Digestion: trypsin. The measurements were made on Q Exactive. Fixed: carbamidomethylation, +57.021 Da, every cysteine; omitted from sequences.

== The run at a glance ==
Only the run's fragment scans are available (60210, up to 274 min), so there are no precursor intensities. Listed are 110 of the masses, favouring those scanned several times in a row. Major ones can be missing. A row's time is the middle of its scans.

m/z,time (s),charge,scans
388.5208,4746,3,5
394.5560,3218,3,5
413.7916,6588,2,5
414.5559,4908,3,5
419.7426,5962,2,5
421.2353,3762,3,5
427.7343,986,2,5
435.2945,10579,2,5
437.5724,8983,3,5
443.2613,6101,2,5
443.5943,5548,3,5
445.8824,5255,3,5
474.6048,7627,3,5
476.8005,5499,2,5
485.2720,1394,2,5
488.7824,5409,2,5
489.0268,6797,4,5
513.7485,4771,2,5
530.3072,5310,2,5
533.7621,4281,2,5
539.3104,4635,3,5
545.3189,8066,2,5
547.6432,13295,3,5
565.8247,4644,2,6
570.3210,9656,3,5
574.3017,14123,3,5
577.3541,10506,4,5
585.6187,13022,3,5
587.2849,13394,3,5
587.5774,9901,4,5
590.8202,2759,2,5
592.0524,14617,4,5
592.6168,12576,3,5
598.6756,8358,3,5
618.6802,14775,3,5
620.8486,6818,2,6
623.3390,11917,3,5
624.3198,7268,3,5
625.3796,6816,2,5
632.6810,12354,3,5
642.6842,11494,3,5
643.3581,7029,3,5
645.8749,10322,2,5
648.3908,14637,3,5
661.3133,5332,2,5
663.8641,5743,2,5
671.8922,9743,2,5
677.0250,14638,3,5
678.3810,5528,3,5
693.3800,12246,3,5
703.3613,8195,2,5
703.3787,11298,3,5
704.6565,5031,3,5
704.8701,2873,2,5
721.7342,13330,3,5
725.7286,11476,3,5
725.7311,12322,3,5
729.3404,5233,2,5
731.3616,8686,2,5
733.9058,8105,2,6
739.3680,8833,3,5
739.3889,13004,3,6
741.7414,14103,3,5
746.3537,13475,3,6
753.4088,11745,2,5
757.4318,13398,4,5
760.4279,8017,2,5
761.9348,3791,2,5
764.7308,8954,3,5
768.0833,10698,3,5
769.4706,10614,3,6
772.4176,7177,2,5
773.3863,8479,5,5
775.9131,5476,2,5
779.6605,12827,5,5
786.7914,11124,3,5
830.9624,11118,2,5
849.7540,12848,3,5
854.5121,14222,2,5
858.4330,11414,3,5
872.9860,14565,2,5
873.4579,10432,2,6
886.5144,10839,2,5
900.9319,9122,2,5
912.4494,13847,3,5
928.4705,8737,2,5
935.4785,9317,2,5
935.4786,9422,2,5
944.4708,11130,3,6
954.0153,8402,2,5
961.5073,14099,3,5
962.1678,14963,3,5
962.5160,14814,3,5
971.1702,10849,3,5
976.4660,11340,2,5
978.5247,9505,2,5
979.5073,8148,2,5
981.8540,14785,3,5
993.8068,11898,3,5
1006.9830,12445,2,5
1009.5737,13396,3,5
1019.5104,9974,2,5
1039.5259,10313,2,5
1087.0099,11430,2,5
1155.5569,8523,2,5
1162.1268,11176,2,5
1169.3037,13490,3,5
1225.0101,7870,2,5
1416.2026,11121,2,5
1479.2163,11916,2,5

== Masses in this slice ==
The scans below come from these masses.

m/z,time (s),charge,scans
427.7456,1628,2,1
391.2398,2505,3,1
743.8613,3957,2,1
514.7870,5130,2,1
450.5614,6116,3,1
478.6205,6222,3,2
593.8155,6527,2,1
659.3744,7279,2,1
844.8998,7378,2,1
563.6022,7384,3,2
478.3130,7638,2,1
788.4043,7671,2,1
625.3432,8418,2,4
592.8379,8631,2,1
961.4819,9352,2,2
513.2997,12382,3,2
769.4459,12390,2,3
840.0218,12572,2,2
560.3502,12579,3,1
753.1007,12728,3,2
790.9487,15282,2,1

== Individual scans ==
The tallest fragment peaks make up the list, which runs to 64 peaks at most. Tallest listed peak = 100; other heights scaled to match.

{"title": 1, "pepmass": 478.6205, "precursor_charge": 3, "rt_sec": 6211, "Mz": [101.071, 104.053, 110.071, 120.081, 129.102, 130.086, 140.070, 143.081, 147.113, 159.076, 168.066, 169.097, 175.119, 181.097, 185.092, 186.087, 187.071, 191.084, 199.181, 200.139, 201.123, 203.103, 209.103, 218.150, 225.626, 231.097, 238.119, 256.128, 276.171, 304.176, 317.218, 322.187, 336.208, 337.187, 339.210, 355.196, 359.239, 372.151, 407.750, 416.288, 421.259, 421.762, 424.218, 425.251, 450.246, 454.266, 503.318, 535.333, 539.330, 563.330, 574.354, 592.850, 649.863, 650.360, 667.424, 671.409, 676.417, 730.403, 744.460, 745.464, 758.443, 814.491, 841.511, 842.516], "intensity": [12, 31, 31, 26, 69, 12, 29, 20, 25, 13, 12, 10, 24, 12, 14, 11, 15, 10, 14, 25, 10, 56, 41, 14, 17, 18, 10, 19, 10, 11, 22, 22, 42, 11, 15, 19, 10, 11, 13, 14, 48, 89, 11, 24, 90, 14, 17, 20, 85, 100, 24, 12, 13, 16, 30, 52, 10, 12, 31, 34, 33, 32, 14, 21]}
Ion assignments:
- immonium Q, 101.07
- immonium H, 110.07
- y1-H2O, 129.10
- y1-NH3, 130.09
- y1, 147.11
- y2-H2O, 200.14
- y2-NH3, 201.12
- b2, 209.10
- y2, 218.15
- b4 2+, 225.63
- int SPA-H2O, 238.12
- int SPA, 256.13
- b3-H2O, 304.18
- y3, 317.22
- b3, 322.19
- y7 2+, 336.21
- int PASV, 355.20
- y4, 416.29
- b4, 450.25
- int PASVV, 454.27
- y5, 503.32
- a5, 535.33
- b5, 563.33
- y6, 574.35
- y7, 671.41
- b6, 676.42
- y8, 758.44
ID: HAIQLLSPASVVAK (99%)

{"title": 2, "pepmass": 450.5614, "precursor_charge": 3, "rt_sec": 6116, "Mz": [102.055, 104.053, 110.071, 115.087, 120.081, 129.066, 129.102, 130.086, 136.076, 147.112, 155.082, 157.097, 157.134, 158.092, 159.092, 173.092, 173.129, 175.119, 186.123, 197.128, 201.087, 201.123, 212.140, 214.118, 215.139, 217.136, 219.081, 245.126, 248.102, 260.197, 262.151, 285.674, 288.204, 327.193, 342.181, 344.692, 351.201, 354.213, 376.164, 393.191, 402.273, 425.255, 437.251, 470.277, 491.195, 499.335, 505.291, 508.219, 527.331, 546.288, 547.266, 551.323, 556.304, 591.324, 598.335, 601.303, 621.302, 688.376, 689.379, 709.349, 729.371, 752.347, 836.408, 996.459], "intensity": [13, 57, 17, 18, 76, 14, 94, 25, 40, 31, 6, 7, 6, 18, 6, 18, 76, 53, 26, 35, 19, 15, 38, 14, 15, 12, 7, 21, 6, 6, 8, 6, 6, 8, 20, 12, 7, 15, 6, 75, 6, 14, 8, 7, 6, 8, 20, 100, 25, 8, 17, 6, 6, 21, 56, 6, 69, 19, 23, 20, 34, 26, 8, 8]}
Ion assignments:
- immonium M, 104.05
- b3-H2O 2+, 120.08
- b2, 129.07
- y1-NH3, 158.09
- y1, 175.12
- int GK, 186.12
- int MS, 219.08
- y2-NH3, 245.13
- y2, 262.15
- int PPF, 342.18
- b4, 354.21
- y3-NH3, 376.16
- y3, 393.19
- int KPPF, 470.28
- y4-NH3, 491.20
- y4, 508.22
- y9 2+, 547.27
- b6, 598.34
- y5, 621.30
- b7, 729.37
- y6, 752.35
- y8, 996.46
ID: AGKPPFMLDMSR (99%)

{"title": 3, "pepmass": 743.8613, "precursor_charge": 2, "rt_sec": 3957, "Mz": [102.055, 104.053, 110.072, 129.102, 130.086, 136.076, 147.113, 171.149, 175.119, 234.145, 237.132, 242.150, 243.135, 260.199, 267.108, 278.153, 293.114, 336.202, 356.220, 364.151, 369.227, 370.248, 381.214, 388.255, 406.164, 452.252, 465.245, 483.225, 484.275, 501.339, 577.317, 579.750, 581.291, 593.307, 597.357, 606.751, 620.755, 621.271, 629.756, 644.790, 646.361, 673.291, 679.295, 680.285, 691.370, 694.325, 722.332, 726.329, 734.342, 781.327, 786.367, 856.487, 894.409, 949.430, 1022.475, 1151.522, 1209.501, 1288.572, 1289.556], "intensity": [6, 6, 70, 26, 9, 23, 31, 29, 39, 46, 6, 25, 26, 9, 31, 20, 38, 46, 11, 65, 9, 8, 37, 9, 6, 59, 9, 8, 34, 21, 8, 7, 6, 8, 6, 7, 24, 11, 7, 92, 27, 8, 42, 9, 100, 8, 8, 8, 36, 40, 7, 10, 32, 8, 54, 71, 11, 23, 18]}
Ion assignments: no assignments
ID: unidentified

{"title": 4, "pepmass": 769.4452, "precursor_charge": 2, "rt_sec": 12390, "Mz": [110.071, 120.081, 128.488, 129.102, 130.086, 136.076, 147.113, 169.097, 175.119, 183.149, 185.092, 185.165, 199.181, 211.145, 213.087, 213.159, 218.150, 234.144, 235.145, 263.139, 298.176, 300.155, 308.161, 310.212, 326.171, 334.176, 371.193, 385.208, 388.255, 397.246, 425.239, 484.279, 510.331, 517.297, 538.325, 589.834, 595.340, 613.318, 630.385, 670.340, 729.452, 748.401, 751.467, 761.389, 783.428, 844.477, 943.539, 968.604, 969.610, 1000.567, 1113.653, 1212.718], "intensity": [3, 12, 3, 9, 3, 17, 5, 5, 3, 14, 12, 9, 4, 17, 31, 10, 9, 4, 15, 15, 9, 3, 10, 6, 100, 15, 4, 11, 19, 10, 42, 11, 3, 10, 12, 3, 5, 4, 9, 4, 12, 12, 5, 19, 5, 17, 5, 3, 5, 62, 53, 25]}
Ion assignments:
- y1-H2O, 129.10
- y1-NH3, 130.09
- y1, 147.11
- int PI-CO, 183.15
- a2, 185.09
- int IV-CO, 185.17
- int PI, 211.15
- b2, 213.09
- int IV, 213.16
- y2, 218.15
- a3, 298.18
- int LEG, 300.16
- b3-H2O, 308.16
- int PIV, 310.21
- b3, 326.17
- int GVDV, 371.19
- int LGVD, 385.21
- y4, 388.26
- a4, 397.25
- b4, 425.24
- a5, 510.33
- y5, 517.30
- b5, 538.33
- b6, 595.34
- y6, 630.39
- y7, 729.45
- y8, 844.48
- y9, 943.54
- y10, 1000.57
- y11, 1113.65
- y12, 1212.72
ID: DPIVLGVDVLEGIAK (99%)

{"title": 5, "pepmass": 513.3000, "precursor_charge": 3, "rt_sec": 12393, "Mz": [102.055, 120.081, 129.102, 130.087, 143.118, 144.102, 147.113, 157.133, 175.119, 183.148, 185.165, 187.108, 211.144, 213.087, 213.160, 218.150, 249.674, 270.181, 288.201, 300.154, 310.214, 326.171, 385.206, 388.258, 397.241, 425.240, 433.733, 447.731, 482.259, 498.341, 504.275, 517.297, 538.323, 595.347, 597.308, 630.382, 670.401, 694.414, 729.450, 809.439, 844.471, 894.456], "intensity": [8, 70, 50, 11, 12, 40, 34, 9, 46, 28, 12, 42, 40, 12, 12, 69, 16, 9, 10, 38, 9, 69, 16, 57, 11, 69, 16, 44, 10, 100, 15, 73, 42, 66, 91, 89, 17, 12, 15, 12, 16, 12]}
Same neutral mass as scan 4, at another charge and at about the same time. Shared peaks include that scan's b6, y1, y2, y4, y5, y6, y7 and y8.
Ion assignments:
- immonium E, 102.06
- y1-H2O, 129.10
- y1-NH3, 130.09
- y1, 147.11
- int PI-CO, 183.15
- int IV-CO, 185.17
- int PI, 211.14
- b2, 213.09
- int IV, 213.16
- y2, 218.15
- int VLG, 270.18
- int LEG, 300.15
- int PIV, 310.21
- b3, 326.17
- int LGVD, 385.21
- y4, 388.26
- a4, 397.24
- b4, 425.24
- y5, 517.30
- b5, 538.32
- b6, 595.35
- y6, 630.38
- b7, 694.41
- y7, 729.45
- b8, 809.44
- y8, 844.47
ID: DPIVLGVDVLEGIAK (99%)

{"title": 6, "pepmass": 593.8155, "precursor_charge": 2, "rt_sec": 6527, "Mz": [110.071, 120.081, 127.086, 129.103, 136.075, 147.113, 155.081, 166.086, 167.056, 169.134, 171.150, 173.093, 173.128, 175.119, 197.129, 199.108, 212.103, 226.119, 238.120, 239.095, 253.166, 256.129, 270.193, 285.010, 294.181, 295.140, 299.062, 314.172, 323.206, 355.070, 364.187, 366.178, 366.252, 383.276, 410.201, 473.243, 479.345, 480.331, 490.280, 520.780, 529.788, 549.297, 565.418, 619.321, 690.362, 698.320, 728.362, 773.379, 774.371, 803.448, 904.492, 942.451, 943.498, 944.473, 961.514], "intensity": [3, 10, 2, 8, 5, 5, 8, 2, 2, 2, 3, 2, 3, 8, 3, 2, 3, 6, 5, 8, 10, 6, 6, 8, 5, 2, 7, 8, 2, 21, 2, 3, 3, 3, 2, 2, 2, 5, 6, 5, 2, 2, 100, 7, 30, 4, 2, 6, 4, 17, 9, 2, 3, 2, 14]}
Ion assignments:
- y1, 175.12
- int GPG, 212.10
- b3, 226.12
- int PGT-H2O, 238.12
- int PGT, 256.13
- y2-H2O, 270.19
- int IAE, 314.17
- b5-H2O, 366.18
- y4, 490.28
- y10-H2O 2+, 520.78
- y10 2+, 529.79
- y11-H2O 2+, 549.30
- y5, 619.32
- y6, 690.36
- y7, 803.45
- y8, 904.49
- y9-H2O, 943.50
- y9, 961.51
ID: AGPGTIAEAMIR (99%)

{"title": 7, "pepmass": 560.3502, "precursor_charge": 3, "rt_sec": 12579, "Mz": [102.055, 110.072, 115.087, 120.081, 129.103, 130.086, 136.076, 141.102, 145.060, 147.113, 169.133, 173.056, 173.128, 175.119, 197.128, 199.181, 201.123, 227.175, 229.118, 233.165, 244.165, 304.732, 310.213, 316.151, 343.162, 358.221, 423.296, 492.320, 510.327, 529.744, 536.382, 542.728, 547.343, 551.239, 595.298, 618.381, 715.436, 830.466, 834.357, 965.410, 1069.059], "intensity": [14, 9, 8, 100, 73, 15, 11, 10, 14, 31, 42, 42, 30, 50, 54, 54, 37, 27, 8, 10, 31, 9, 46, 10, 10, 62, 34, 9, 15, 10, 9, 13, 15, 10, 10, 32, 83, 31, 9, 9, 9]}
Ion assignments:
- y1-H2O, 129.10
- y1-NH3, 130.09
- y1, 147.11
- a2, 199.18
- b2, 227.18
- int LPV, 310.21
- int SLD, 316.15
- int PASS, 343.16
- y7 2+, 358.22
- b4, 423.30
- int PVLLS, 510.33
- b5, 536.38
- y5, 547.34
- y6, 618.38
- y7, 715.44
- y8, 830.47
ID: ILPVLLSLDPASSIIK (99%)

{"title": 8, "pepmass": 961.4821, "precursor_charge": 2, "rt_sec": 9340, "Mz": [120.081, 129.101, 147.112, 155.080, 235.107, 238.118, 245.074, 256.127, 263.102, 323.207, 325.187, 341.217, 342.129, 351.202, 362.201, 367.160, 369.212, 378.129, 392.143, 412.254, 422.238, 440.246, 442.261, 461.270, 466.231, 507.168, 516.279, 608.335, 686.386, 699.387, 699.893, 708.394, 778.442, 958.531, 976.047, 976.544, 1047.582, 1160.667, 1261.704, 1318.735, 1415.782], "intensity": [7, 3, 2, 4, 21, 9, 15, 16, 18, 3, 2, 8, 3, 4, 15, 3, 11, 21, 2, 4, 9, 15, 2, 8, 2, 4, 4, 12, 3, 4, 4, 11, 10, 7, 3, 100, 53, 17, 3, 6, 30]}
Ion assignments:
- immonium F, 120.08
- y1-H2O, 129.10
- y1, 147.11
- int PG, 155.08
- a2, 235.11
- int PGT-H2O, 238.12
- int DE, 245.07
- int PGT, 256.13
- b2, 263.10
- int DEP, 342.13
- y4, 362.20
- int PGTL, 369.21
- b3, 378.13
- int FDE, 392.14
- y9 2+, 440.25
- y5, 461.27
- b4, 507.17
- int PTGLF, 516.28
- y6, 608.34
- y15-H2O 2+, 699.39
- y15-H2O 2+ M+1, 699.89
- y15 2+, 708.39
- y8, 778.44
- y10-H2O, 958.53
- y10, 976.54
- y11, 1047.58
- y12, 1160.67
- y13, 1261.70
- y14, 1318.74
- y15, 1415.78
ID: DFDEPGTLAPTGLFVGGTK (99%)

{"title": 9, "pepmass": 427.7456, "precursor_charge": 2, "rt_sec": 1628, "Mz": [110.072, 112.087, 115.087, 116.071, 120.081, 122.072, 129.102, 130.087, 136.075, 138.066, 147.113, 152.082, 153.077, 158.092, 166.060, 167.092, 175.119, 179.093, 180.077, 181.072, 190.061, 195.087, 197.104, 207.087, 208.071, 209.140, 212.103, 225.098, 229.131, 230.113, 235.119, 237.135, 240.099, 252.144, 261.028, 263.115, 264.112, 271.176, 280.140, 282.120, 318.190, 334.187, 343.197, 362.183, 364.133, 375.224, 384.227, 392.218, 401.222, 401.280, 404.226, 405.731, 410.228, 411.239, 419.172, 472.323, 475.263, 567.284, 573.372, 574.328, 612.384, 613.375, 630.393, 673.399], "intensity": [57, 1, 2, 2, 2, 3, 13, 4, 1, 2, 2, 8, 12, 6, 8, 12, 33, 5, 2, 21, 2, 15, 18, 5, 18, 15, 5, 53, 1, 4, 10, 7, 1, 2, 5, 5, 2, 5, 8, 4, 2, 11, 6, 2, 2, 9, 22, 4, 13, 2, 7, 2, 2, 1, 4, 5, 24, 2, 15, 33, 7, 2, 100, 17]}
Ion assignments: no assignments
ID: none found

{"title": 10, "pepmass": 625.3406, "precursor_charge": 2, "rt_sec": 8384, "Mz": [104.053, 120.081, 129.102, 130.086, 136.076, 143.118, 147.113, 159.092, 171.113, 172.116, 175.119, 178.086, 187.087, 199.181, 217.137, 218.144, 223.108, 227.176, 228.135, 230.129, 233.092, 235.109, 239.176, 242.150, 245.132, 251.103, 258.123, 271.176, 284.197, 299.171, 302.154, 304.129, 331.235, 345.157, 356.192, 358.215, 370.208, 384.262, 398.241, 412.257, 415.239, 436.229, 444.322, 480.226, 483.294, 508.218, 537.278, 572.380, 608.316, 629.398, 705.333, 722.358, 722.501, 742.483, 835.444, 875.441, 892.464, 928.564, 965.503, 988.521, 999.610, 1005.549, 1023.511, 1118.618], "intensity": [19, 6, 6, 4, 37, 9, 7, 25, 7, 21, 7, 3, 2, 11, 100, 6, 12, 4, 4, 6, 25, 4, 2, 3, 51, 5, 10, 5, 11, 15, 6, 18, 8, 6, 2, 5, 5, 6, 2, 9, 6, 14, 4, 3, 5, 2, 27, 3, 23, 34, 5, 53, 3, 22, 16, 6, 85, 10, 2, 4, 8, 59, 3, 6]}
Ion assignments:
- immonium M, 104.05
- immonium F, 120.08
- int LG-CO, 143.12
- int LG, 171.11
- y1, 175.12
- int LL-CO, 199.18
- a2, 217.14
- int LL, 227.18
- int LN, 228.14
- b2, 245.13
- int LLG, 284.20
- int LNA, 299.17
- int GLNA, 356.19
- b3, 358.22
- int LGLN, 398.24
- b4, 415.24
- y4, 436.23
- y5, 537.28
- y6, 608.32
- y7-NH3, 705.33
- y7, 722.36
- y8, 835.44
- y9-NH3, 875.44
- y9, 892.46
- y10-NH3, 988.52
- y10, 1005.55
ID: MLLGLNATGFGR (99%)
Another precursor seems to contribute: YSAWLGGAILAK, charge 2, m/z 625.35; its peaks: y1 147.11, b2 251.10, y3 331.24, y4 444.32, b4 508.22, y6 572.38, y7 629.40, y8 742.48, y9 928.56

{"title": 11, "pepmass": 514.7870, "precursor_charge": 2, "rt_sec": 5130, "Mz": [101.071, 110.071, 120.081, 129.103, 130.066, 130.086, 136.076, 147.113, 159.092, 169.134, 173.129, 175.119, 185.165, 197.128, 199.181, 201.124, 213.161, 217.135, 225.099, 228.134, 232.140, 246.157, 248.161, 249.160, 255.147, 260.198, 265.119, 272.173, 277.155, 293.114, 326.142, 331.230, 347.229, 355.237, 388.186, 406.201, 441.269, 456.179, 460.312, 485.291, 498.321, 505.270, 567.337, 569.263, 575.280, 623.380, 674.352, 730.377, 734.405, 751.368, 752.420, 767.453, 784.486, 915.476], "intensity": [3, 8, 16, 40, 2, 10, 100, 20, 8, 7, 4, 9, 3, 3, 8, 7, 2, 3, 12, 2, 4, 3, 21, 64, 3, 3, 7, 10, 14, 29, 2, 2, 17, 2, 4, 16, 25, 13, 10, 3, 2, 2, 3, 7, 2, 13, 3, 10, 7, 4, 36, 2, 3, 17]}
Ion assignments:
- y1-H2O, 129.10
- y1-NH3, 130.09
- immonium Y, 136.08
- y1, 147.11
- y2, 260.20
- y3, 347.23
- b3-H2O, 388.19
- b3, 406.20
- y4, 460.31
- b4, 569.26
- y5, 623.38
- b6-H2O, 751.37
ID: EIYYLSLK (85%)

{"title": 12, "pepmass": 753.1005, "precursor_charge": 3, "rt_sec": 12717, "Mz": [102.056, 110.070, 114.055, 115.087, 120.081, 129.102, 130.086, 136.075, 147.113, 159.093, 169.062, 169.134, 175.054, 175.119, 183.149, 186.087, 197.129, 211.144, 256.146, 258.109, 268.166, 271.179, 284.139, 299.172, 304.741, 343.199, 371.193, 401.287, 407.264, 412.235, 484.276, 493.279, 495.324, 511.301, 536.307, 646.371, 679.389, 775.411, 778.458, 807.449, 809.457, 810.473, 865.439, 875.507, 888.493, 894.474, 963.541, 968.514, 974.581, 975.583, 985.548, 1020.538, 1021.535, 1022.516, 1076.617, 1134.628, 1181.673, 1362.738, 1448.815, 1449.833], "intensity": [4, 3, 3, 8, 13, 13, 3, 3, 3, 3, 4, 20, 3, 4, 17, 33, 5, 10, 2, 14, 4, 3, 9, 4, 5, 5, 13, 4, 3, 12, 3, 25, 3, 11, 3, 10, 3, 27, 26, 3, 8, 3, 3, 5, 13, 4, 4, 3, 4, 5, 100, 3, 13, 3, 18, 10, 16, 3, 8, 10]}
Ion assignments:
- immonium E, 102.06
- immonium W, 159.09
- b2-NH3, 169.06
- int VP-CO, 169.13
- y1, 175.12
- int IP-CO, 183.15
- b2, 186.09
- int VP, 197.13
- int IP, 211.14
- int PW-CO, 256.15
- int PGL, 268.17
- a3, 271.18
- int PW, 284.14
- b3, 299.17
- y3, 401.29
- int LPVP, 407.26
- int PWK, 412.24
- y8-H2O 2+, 484.28
- y8 2+, 493.28
- int PWKV, 511.30
- int PVPIE, 536.31
- y5, 646.37
- y6, 775.41
- b7, 809.46
- y7, 888.49
- b9, 963.54
- y8-NH3, 968.51
- y8, 985.55
- b10, 1076.62
- y10, 1181.67
- y13, 1448.82
ID: ANIPWKVPGLPVPIENMILR (99%)

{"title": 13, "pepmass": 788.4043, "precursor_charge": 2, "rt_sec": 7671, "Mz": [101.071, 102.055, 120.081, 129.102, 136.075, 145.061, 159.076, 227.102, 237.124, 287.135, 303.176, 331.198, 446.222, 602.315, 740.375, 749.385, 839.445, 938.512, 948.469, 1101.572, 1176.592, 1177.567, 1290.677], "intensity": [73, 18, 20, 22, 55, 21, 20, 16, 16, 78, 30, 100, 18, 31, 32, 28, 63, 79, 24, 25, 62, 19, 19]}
Ion assignments:
- immonium Q, 101.07
- immonium F, 120.08
- y1-H2O, 129.10
- b2, 159.08
- b3, 287.14
- y3, 331.20
- y4, 446.22
- y6, 602.32
- y7, 749.39
- y9, 948.47
- y11, 1176.59
ID: TGQIDLAQFGVDPSK (99%)

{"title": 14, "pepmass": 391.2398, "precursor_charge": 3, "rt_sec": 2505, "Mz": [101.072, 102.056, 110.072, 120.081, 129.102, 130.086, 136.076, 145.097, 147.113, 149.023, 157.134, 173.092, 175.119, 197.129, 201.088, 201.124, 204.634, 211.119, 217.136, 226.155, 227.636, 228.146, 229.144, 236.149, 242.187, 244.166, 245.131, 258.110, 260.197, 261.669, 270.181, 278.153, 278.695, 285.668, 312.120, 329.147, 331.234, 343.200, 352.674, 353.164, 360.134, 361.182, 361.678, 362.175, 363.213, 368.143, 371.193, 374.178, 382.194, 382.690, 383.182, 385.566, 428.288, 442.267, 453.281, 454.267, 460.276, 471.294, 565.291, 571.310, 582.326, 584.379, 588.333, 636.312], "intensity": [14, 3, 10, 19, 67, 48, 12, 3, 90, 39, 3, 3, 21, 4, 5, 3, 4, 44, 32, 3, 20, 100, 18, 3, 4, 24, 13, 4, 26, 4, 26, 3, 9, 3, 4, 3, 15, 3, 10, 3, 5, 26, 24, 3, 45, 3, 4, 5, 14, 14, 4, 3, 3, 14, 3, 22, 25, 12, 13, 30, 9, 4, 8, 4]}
Ion assignments:
- immonium Q, 101.07
- immonium E, 102.06
- b2 2+, 129.10
- y1-NH3, 130.09
- y1, 147.11
- b4-NH3 2+, 227.64
- b4 2+, 236.15
- y2-H2O, 242.19
- y2, 260.20
- y5-H2O 2+, 285.67
- int QEA, 329.15
- y3, 331.23
- int KVD, 343.20
- int IQE, 371.19
- precursor-NH3 3+, 385.57
- y4-H2O, 442.27
- b4-H2O, 453.28
- b4-NH3, 454.27
- y4, 460.28
- b4, 471.29
- y5-NH3, 571.31
- b5, 584.38
- y5, 588.33
ID: KKVDIQEALK (99%)

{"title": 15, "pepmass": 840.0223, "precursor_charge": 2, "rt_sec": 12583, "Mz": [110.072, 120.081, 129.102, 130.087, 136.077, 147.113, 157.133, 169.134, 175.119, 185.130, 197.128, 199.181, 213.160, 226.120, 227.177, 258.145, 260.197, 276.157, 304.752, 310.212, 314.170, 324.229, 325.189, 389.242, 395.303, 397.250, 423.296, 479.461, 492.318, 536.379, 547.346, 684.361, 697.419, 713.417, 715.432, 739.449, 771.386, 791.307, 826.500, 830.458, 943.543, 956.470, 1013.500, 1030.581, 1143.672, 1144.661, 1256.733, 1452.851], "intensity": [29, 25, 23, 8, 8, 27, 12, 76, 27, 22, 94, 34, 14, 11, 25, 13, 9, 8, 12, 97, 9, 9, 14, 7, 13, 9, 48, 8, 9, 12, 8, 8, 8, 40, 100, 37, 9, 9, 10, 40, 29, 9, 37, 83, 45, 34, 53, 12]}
The same neutral mass as scan 7, in a different charge state and at about the same time. Shared peaks include that scan's b2, b4, b5, y1, y5, y7 and y8.
Ion assignments:
- y1-H2O, 129.10
- y1-NH3, 130.09
- y1, 147.11
- int PV-CO, 169.13
- int PV, 197.13
- a2, 199.18
- int VL, 213.16
- b2, 227.18
- y2, 260.20
- int LPV, 310.21
- b3, 324.23
- a4, 395.30
- b4, 423.30
- b5, 536.38
- y5, 547.35
- y7-H2O, 697.42
- y7, 715.43
- y8, 830.46
- y9, 943.54
- y10, 1030.58
- y11, 1143.67
- y12, 1256.73
- y14, 1452.85
ID: ILPVLLSLDPASSIIK (99%)

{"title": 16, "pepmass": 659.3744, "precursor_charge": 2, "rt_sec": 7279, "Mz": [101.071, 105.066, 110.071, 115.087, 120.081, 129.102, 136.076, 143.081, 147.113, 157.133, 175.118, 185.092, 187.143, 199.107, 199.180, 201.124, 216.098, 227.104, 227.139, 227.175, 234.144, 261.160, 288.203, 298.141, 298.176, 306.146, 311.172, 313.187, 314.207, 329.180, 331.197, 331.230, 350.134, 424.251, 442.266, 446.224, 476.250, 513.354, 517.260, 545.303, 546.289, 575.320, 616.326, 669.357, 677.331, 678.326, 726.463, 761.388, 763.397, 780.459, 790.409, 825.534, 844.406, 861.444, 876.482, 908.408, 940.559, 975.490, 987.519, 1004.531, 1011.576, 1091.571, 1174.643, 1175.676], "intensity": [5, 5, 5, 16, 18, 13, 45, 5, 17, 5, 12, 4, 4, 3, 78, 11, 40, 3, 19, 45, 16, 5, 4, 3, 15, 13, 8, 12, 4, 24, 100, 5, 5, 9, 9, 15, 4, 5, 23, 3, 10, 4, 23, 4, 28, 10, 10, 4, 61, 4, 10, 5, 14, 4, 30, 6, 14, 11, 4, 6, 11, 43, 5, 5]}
Ion assignments:
- immonium Q, 101.07
- immonium F, 120.08
- y1-H2O, 129.10
- y1, 147.11
- int PS, 185.09
- a2, 199.18
- int LS, 201.12
- int SQ, 216.10
- b2, 227.18
- y2, 234.14
- int IF, 261.16
- int LSQ-H2O, 311.17
- y3-H2O, 313.19
- b3, 314.21
- int LSQ, 329.18
- y3, 331.20
- b4-H2O, 424.25
- b4, 442.27
- y4, 446.22
- int SQIF, 476.25
- y5, 517.26
- y10 2+, 546.29
- y6, 616.33
- y7, 763.40
- y8, 876.48
- y9-NH3, 987.52
- y9, 1004.53
- y10, 1091.57
ID: LLSQIFVADPSK (99%)

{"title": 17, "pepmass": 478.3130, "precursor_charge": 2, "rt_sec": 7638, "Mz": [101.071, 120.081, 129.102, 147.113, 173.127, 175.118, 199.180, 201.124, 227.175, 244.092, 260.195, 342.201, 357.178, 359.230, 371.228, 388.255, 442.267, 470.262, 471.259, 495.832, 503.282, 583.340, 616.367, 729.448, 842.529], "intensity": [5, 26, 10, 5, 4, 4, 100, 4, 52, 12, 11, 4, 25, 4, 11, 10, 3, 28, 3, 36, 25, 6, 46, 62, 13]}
Ion assignments:
- immonium Q, 101.07
- y1-H2O, 129.10
- y1, 147.11
- a2, 199.18
- b2, 227.18
- int DQ, 244.09
- y2, 260.20
- int ILD, 342.20
- int LDQ, 357.18
- y3-NH3, 371.23
- y3, 388.26
- int ILDQ, 470.26
- y4, 503.28
- y5, 616.37
- y6, 729.45
- y7, 842.53
ID: LLILDQIK (99%)

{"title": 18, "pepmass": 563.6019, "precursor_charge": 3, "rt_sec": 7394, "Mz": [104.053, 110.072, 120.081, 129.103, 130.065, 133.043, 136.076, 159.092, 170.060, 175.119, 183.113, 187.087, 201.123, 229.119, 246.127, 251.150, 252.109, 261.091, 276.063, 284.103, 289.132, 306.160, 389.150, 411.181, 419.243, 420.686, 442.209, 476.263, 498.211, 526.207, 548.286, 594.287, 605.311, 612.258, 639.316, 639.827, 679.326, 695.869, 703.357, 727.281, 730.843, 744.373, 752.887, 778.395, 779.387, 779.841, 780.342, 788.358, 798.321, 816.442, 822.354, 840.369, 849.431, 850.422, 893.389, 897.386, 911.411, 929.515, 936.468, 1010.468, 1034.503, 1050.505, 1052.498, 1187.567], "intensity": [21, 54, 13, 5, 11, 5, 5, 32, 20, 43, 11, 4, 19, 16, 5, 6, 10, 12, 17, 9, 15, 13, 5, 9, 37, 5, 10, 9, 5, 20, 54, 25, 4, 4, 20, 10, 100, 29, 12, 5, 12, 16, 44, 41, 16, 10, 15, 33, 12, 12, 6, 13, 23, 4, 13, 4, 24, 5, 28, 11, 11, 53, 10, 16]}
Ion assignments:
- immonium M, 104.05
- immonium H, 110.07
- immonium C(cam), 133.04
- y1, 175.12
- a2, 201.12
- b2, 229.12
- int LH, 251.15
- int HN, 252.11
- int ME, 261.09
- int DC, 276.06
- y2-NH3, 289.13
- y2, 306.16
- b3, 389.15
- int CLH, 411.18
- y3, 419.24
- b7 2+, 420.69
- int DCLH, 526.21
- y4, 548.29
- y10 2+, 594.29
- y5, 679.33
- y12 2+, 730.84
- y6, 778.40
- y13-NH3 2+, 779.84
- y13-NH3 2+ M+1, 780.34
- y13 2+, 788.36
- b7-H2O, 822.35
- b7, 840.37
- y7, 849.43
- b8-H2O, 893.39
- b8, 911.41
- y8, 936.47
- b9, 1010.47
- y9, 1050.51
- y10, 1187.57
ID: IDCLHNSAVMELMR (99%)

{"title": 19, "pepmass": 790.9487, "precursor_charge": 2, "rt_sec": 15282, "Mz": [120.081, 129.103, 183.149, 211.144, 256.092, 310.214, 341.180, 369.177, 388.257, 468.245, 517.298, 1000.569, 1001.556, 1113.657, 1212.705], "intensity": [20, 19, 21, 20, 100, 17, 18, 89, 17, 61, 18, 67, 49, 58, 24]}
Ion assignments:
- y1-H2O, 129.10
- int PI-CO, 183.15
- int PI, 211.14
- b2, 256.09
- int PIV, 310.21
- a3, 341.18
- b3, 369.18
- y4, 388.26
- b4, 468.25
- y5, 517.30
- y10, 1000.57
- y11, 1113.66
- y12, 1212.71
ID: [Carbamyl]-DPIVLGVDVLEGIAK (35%)

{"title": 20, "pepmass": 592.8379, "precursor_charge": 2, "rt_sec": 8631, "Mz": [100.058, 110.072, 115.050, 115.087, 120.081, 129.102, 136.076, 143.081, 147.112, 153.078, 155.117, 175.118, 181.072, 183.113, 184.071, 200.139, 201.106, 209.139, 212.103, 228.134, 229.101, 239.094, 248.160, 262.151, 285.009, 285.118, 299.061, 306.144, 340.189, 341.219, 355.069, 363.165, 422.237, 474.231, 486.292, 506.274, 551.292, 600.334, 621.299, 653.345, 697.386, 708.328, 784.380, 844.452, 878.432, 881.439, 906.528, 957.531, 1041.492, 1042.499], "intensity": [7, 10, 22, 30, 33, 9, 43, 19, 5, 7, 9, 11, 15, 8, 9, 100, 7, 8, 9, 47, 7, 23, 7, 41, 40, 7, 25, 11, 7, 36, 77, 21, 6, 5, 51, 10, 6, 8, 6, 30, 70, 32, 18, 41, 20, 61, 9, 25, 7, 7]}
Ion assignments:
- immonium F, 120.08
- y1-H2O, 129.10
- y1, 147.11
- a2, 200.14
- b2, 228.13
- y6-H2O 2+, 340.19
- b3, 341.22
- int PNPL, 422.24
- y4, 486.29
- y5, 600.33
- y6, 697.39
- y7, 844.45
- y8, 957.53
ID: NLLFPNPLEK (99%)

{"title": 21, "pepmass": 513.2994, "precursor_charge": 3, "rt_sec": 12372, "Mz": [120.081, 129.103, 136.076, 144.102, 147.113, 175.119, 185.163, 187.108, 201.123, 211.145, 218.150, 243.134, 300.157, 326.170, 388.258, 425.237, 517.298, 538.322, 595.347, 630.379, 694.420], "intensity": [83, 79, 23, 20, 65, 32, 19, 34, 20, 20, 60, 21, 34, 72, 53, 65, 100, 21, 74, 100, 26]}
Same neutral mass as scan 4, in a different charge state and at about the same time. The peaks in common include that scan's b4, b5, b6, y1, y2, y4, y5 and y6.
Ion assignments:
- y1-H2O, 129.10
- y1, 147.11
- y2-NH3, 201.12
- int PI, 211.15
- y2, 218.15
- int LE, 243.13
- int LEG, 300.16
- b3, 326.17
- y4, 388.26
- b4, 425.24
- y5, 517.30
- b5, 538.32
- b6, 595.35
- y6, 630.38
- b7, 694.42
ID: DPIVLGVDVLEGIAK (99%)

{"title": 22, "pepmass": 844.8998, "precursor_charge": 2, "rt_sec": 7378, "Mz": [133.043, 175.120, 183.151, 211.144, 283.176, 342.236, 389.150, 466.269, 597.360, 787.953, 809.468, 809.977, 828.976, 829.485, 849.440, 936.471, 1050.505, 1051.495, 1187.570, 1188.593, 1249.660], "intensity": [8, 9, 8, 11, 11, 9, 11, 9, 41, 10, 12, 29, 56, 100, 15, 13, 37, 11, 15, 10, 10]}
Same neutral mass as scan 18, at another charge and at about the same time. Recurring here: that scan's b3, y1, y7, y8, y9 and y10.
Ion assignments:
- immonium C(cam), 133.04
- y1, 175.12
- b3, 389.15
- y7, 849.44
- y8, 936.47
- y9, 1050.51
- y10, 1187.57
ID: IDCLHNSAVMELMR (90%)

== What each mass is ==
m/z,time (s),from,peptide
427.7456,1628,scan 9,unlabelled
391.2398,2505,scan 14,KKVDIQEALK
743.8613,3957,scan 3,unlabelled
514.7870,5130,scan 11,EIYYLSLK
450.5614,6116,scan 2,AGKPPFMLDMSR
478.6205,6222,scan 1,HAIQLLSPASVVAK
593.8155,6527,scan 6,AGPGTIAEAMIR
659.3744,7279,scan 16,LLSQIFVADPSK
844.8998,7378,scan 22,IDCLHNSAVMELMR
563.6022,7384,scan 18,IDCLHNSAVMELMR
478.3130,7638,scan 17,LLILDQIK
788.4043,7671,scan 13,TGQIDLAQFGVDPSK
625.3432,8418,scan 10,MLLGLNATGFGR
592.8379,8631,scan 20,NLLFPNPLEK
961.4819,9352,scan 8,DFDEPGTLAPTGLFVGGTK
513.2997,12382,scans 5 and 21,DPIVLGVDVLEGIAK
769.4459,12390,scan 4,DPIVLGVDVLEGIAK
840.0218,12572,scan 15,ILPVLLSLDPASSIIK
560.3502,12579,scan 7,ILPVLLSLDPASSIIK
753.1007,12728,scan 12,ANIPWKVPGLPVPIENMILR
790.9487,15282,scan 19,[Carbamyl]-DPIVLGVDVLEGIAK (only a guess)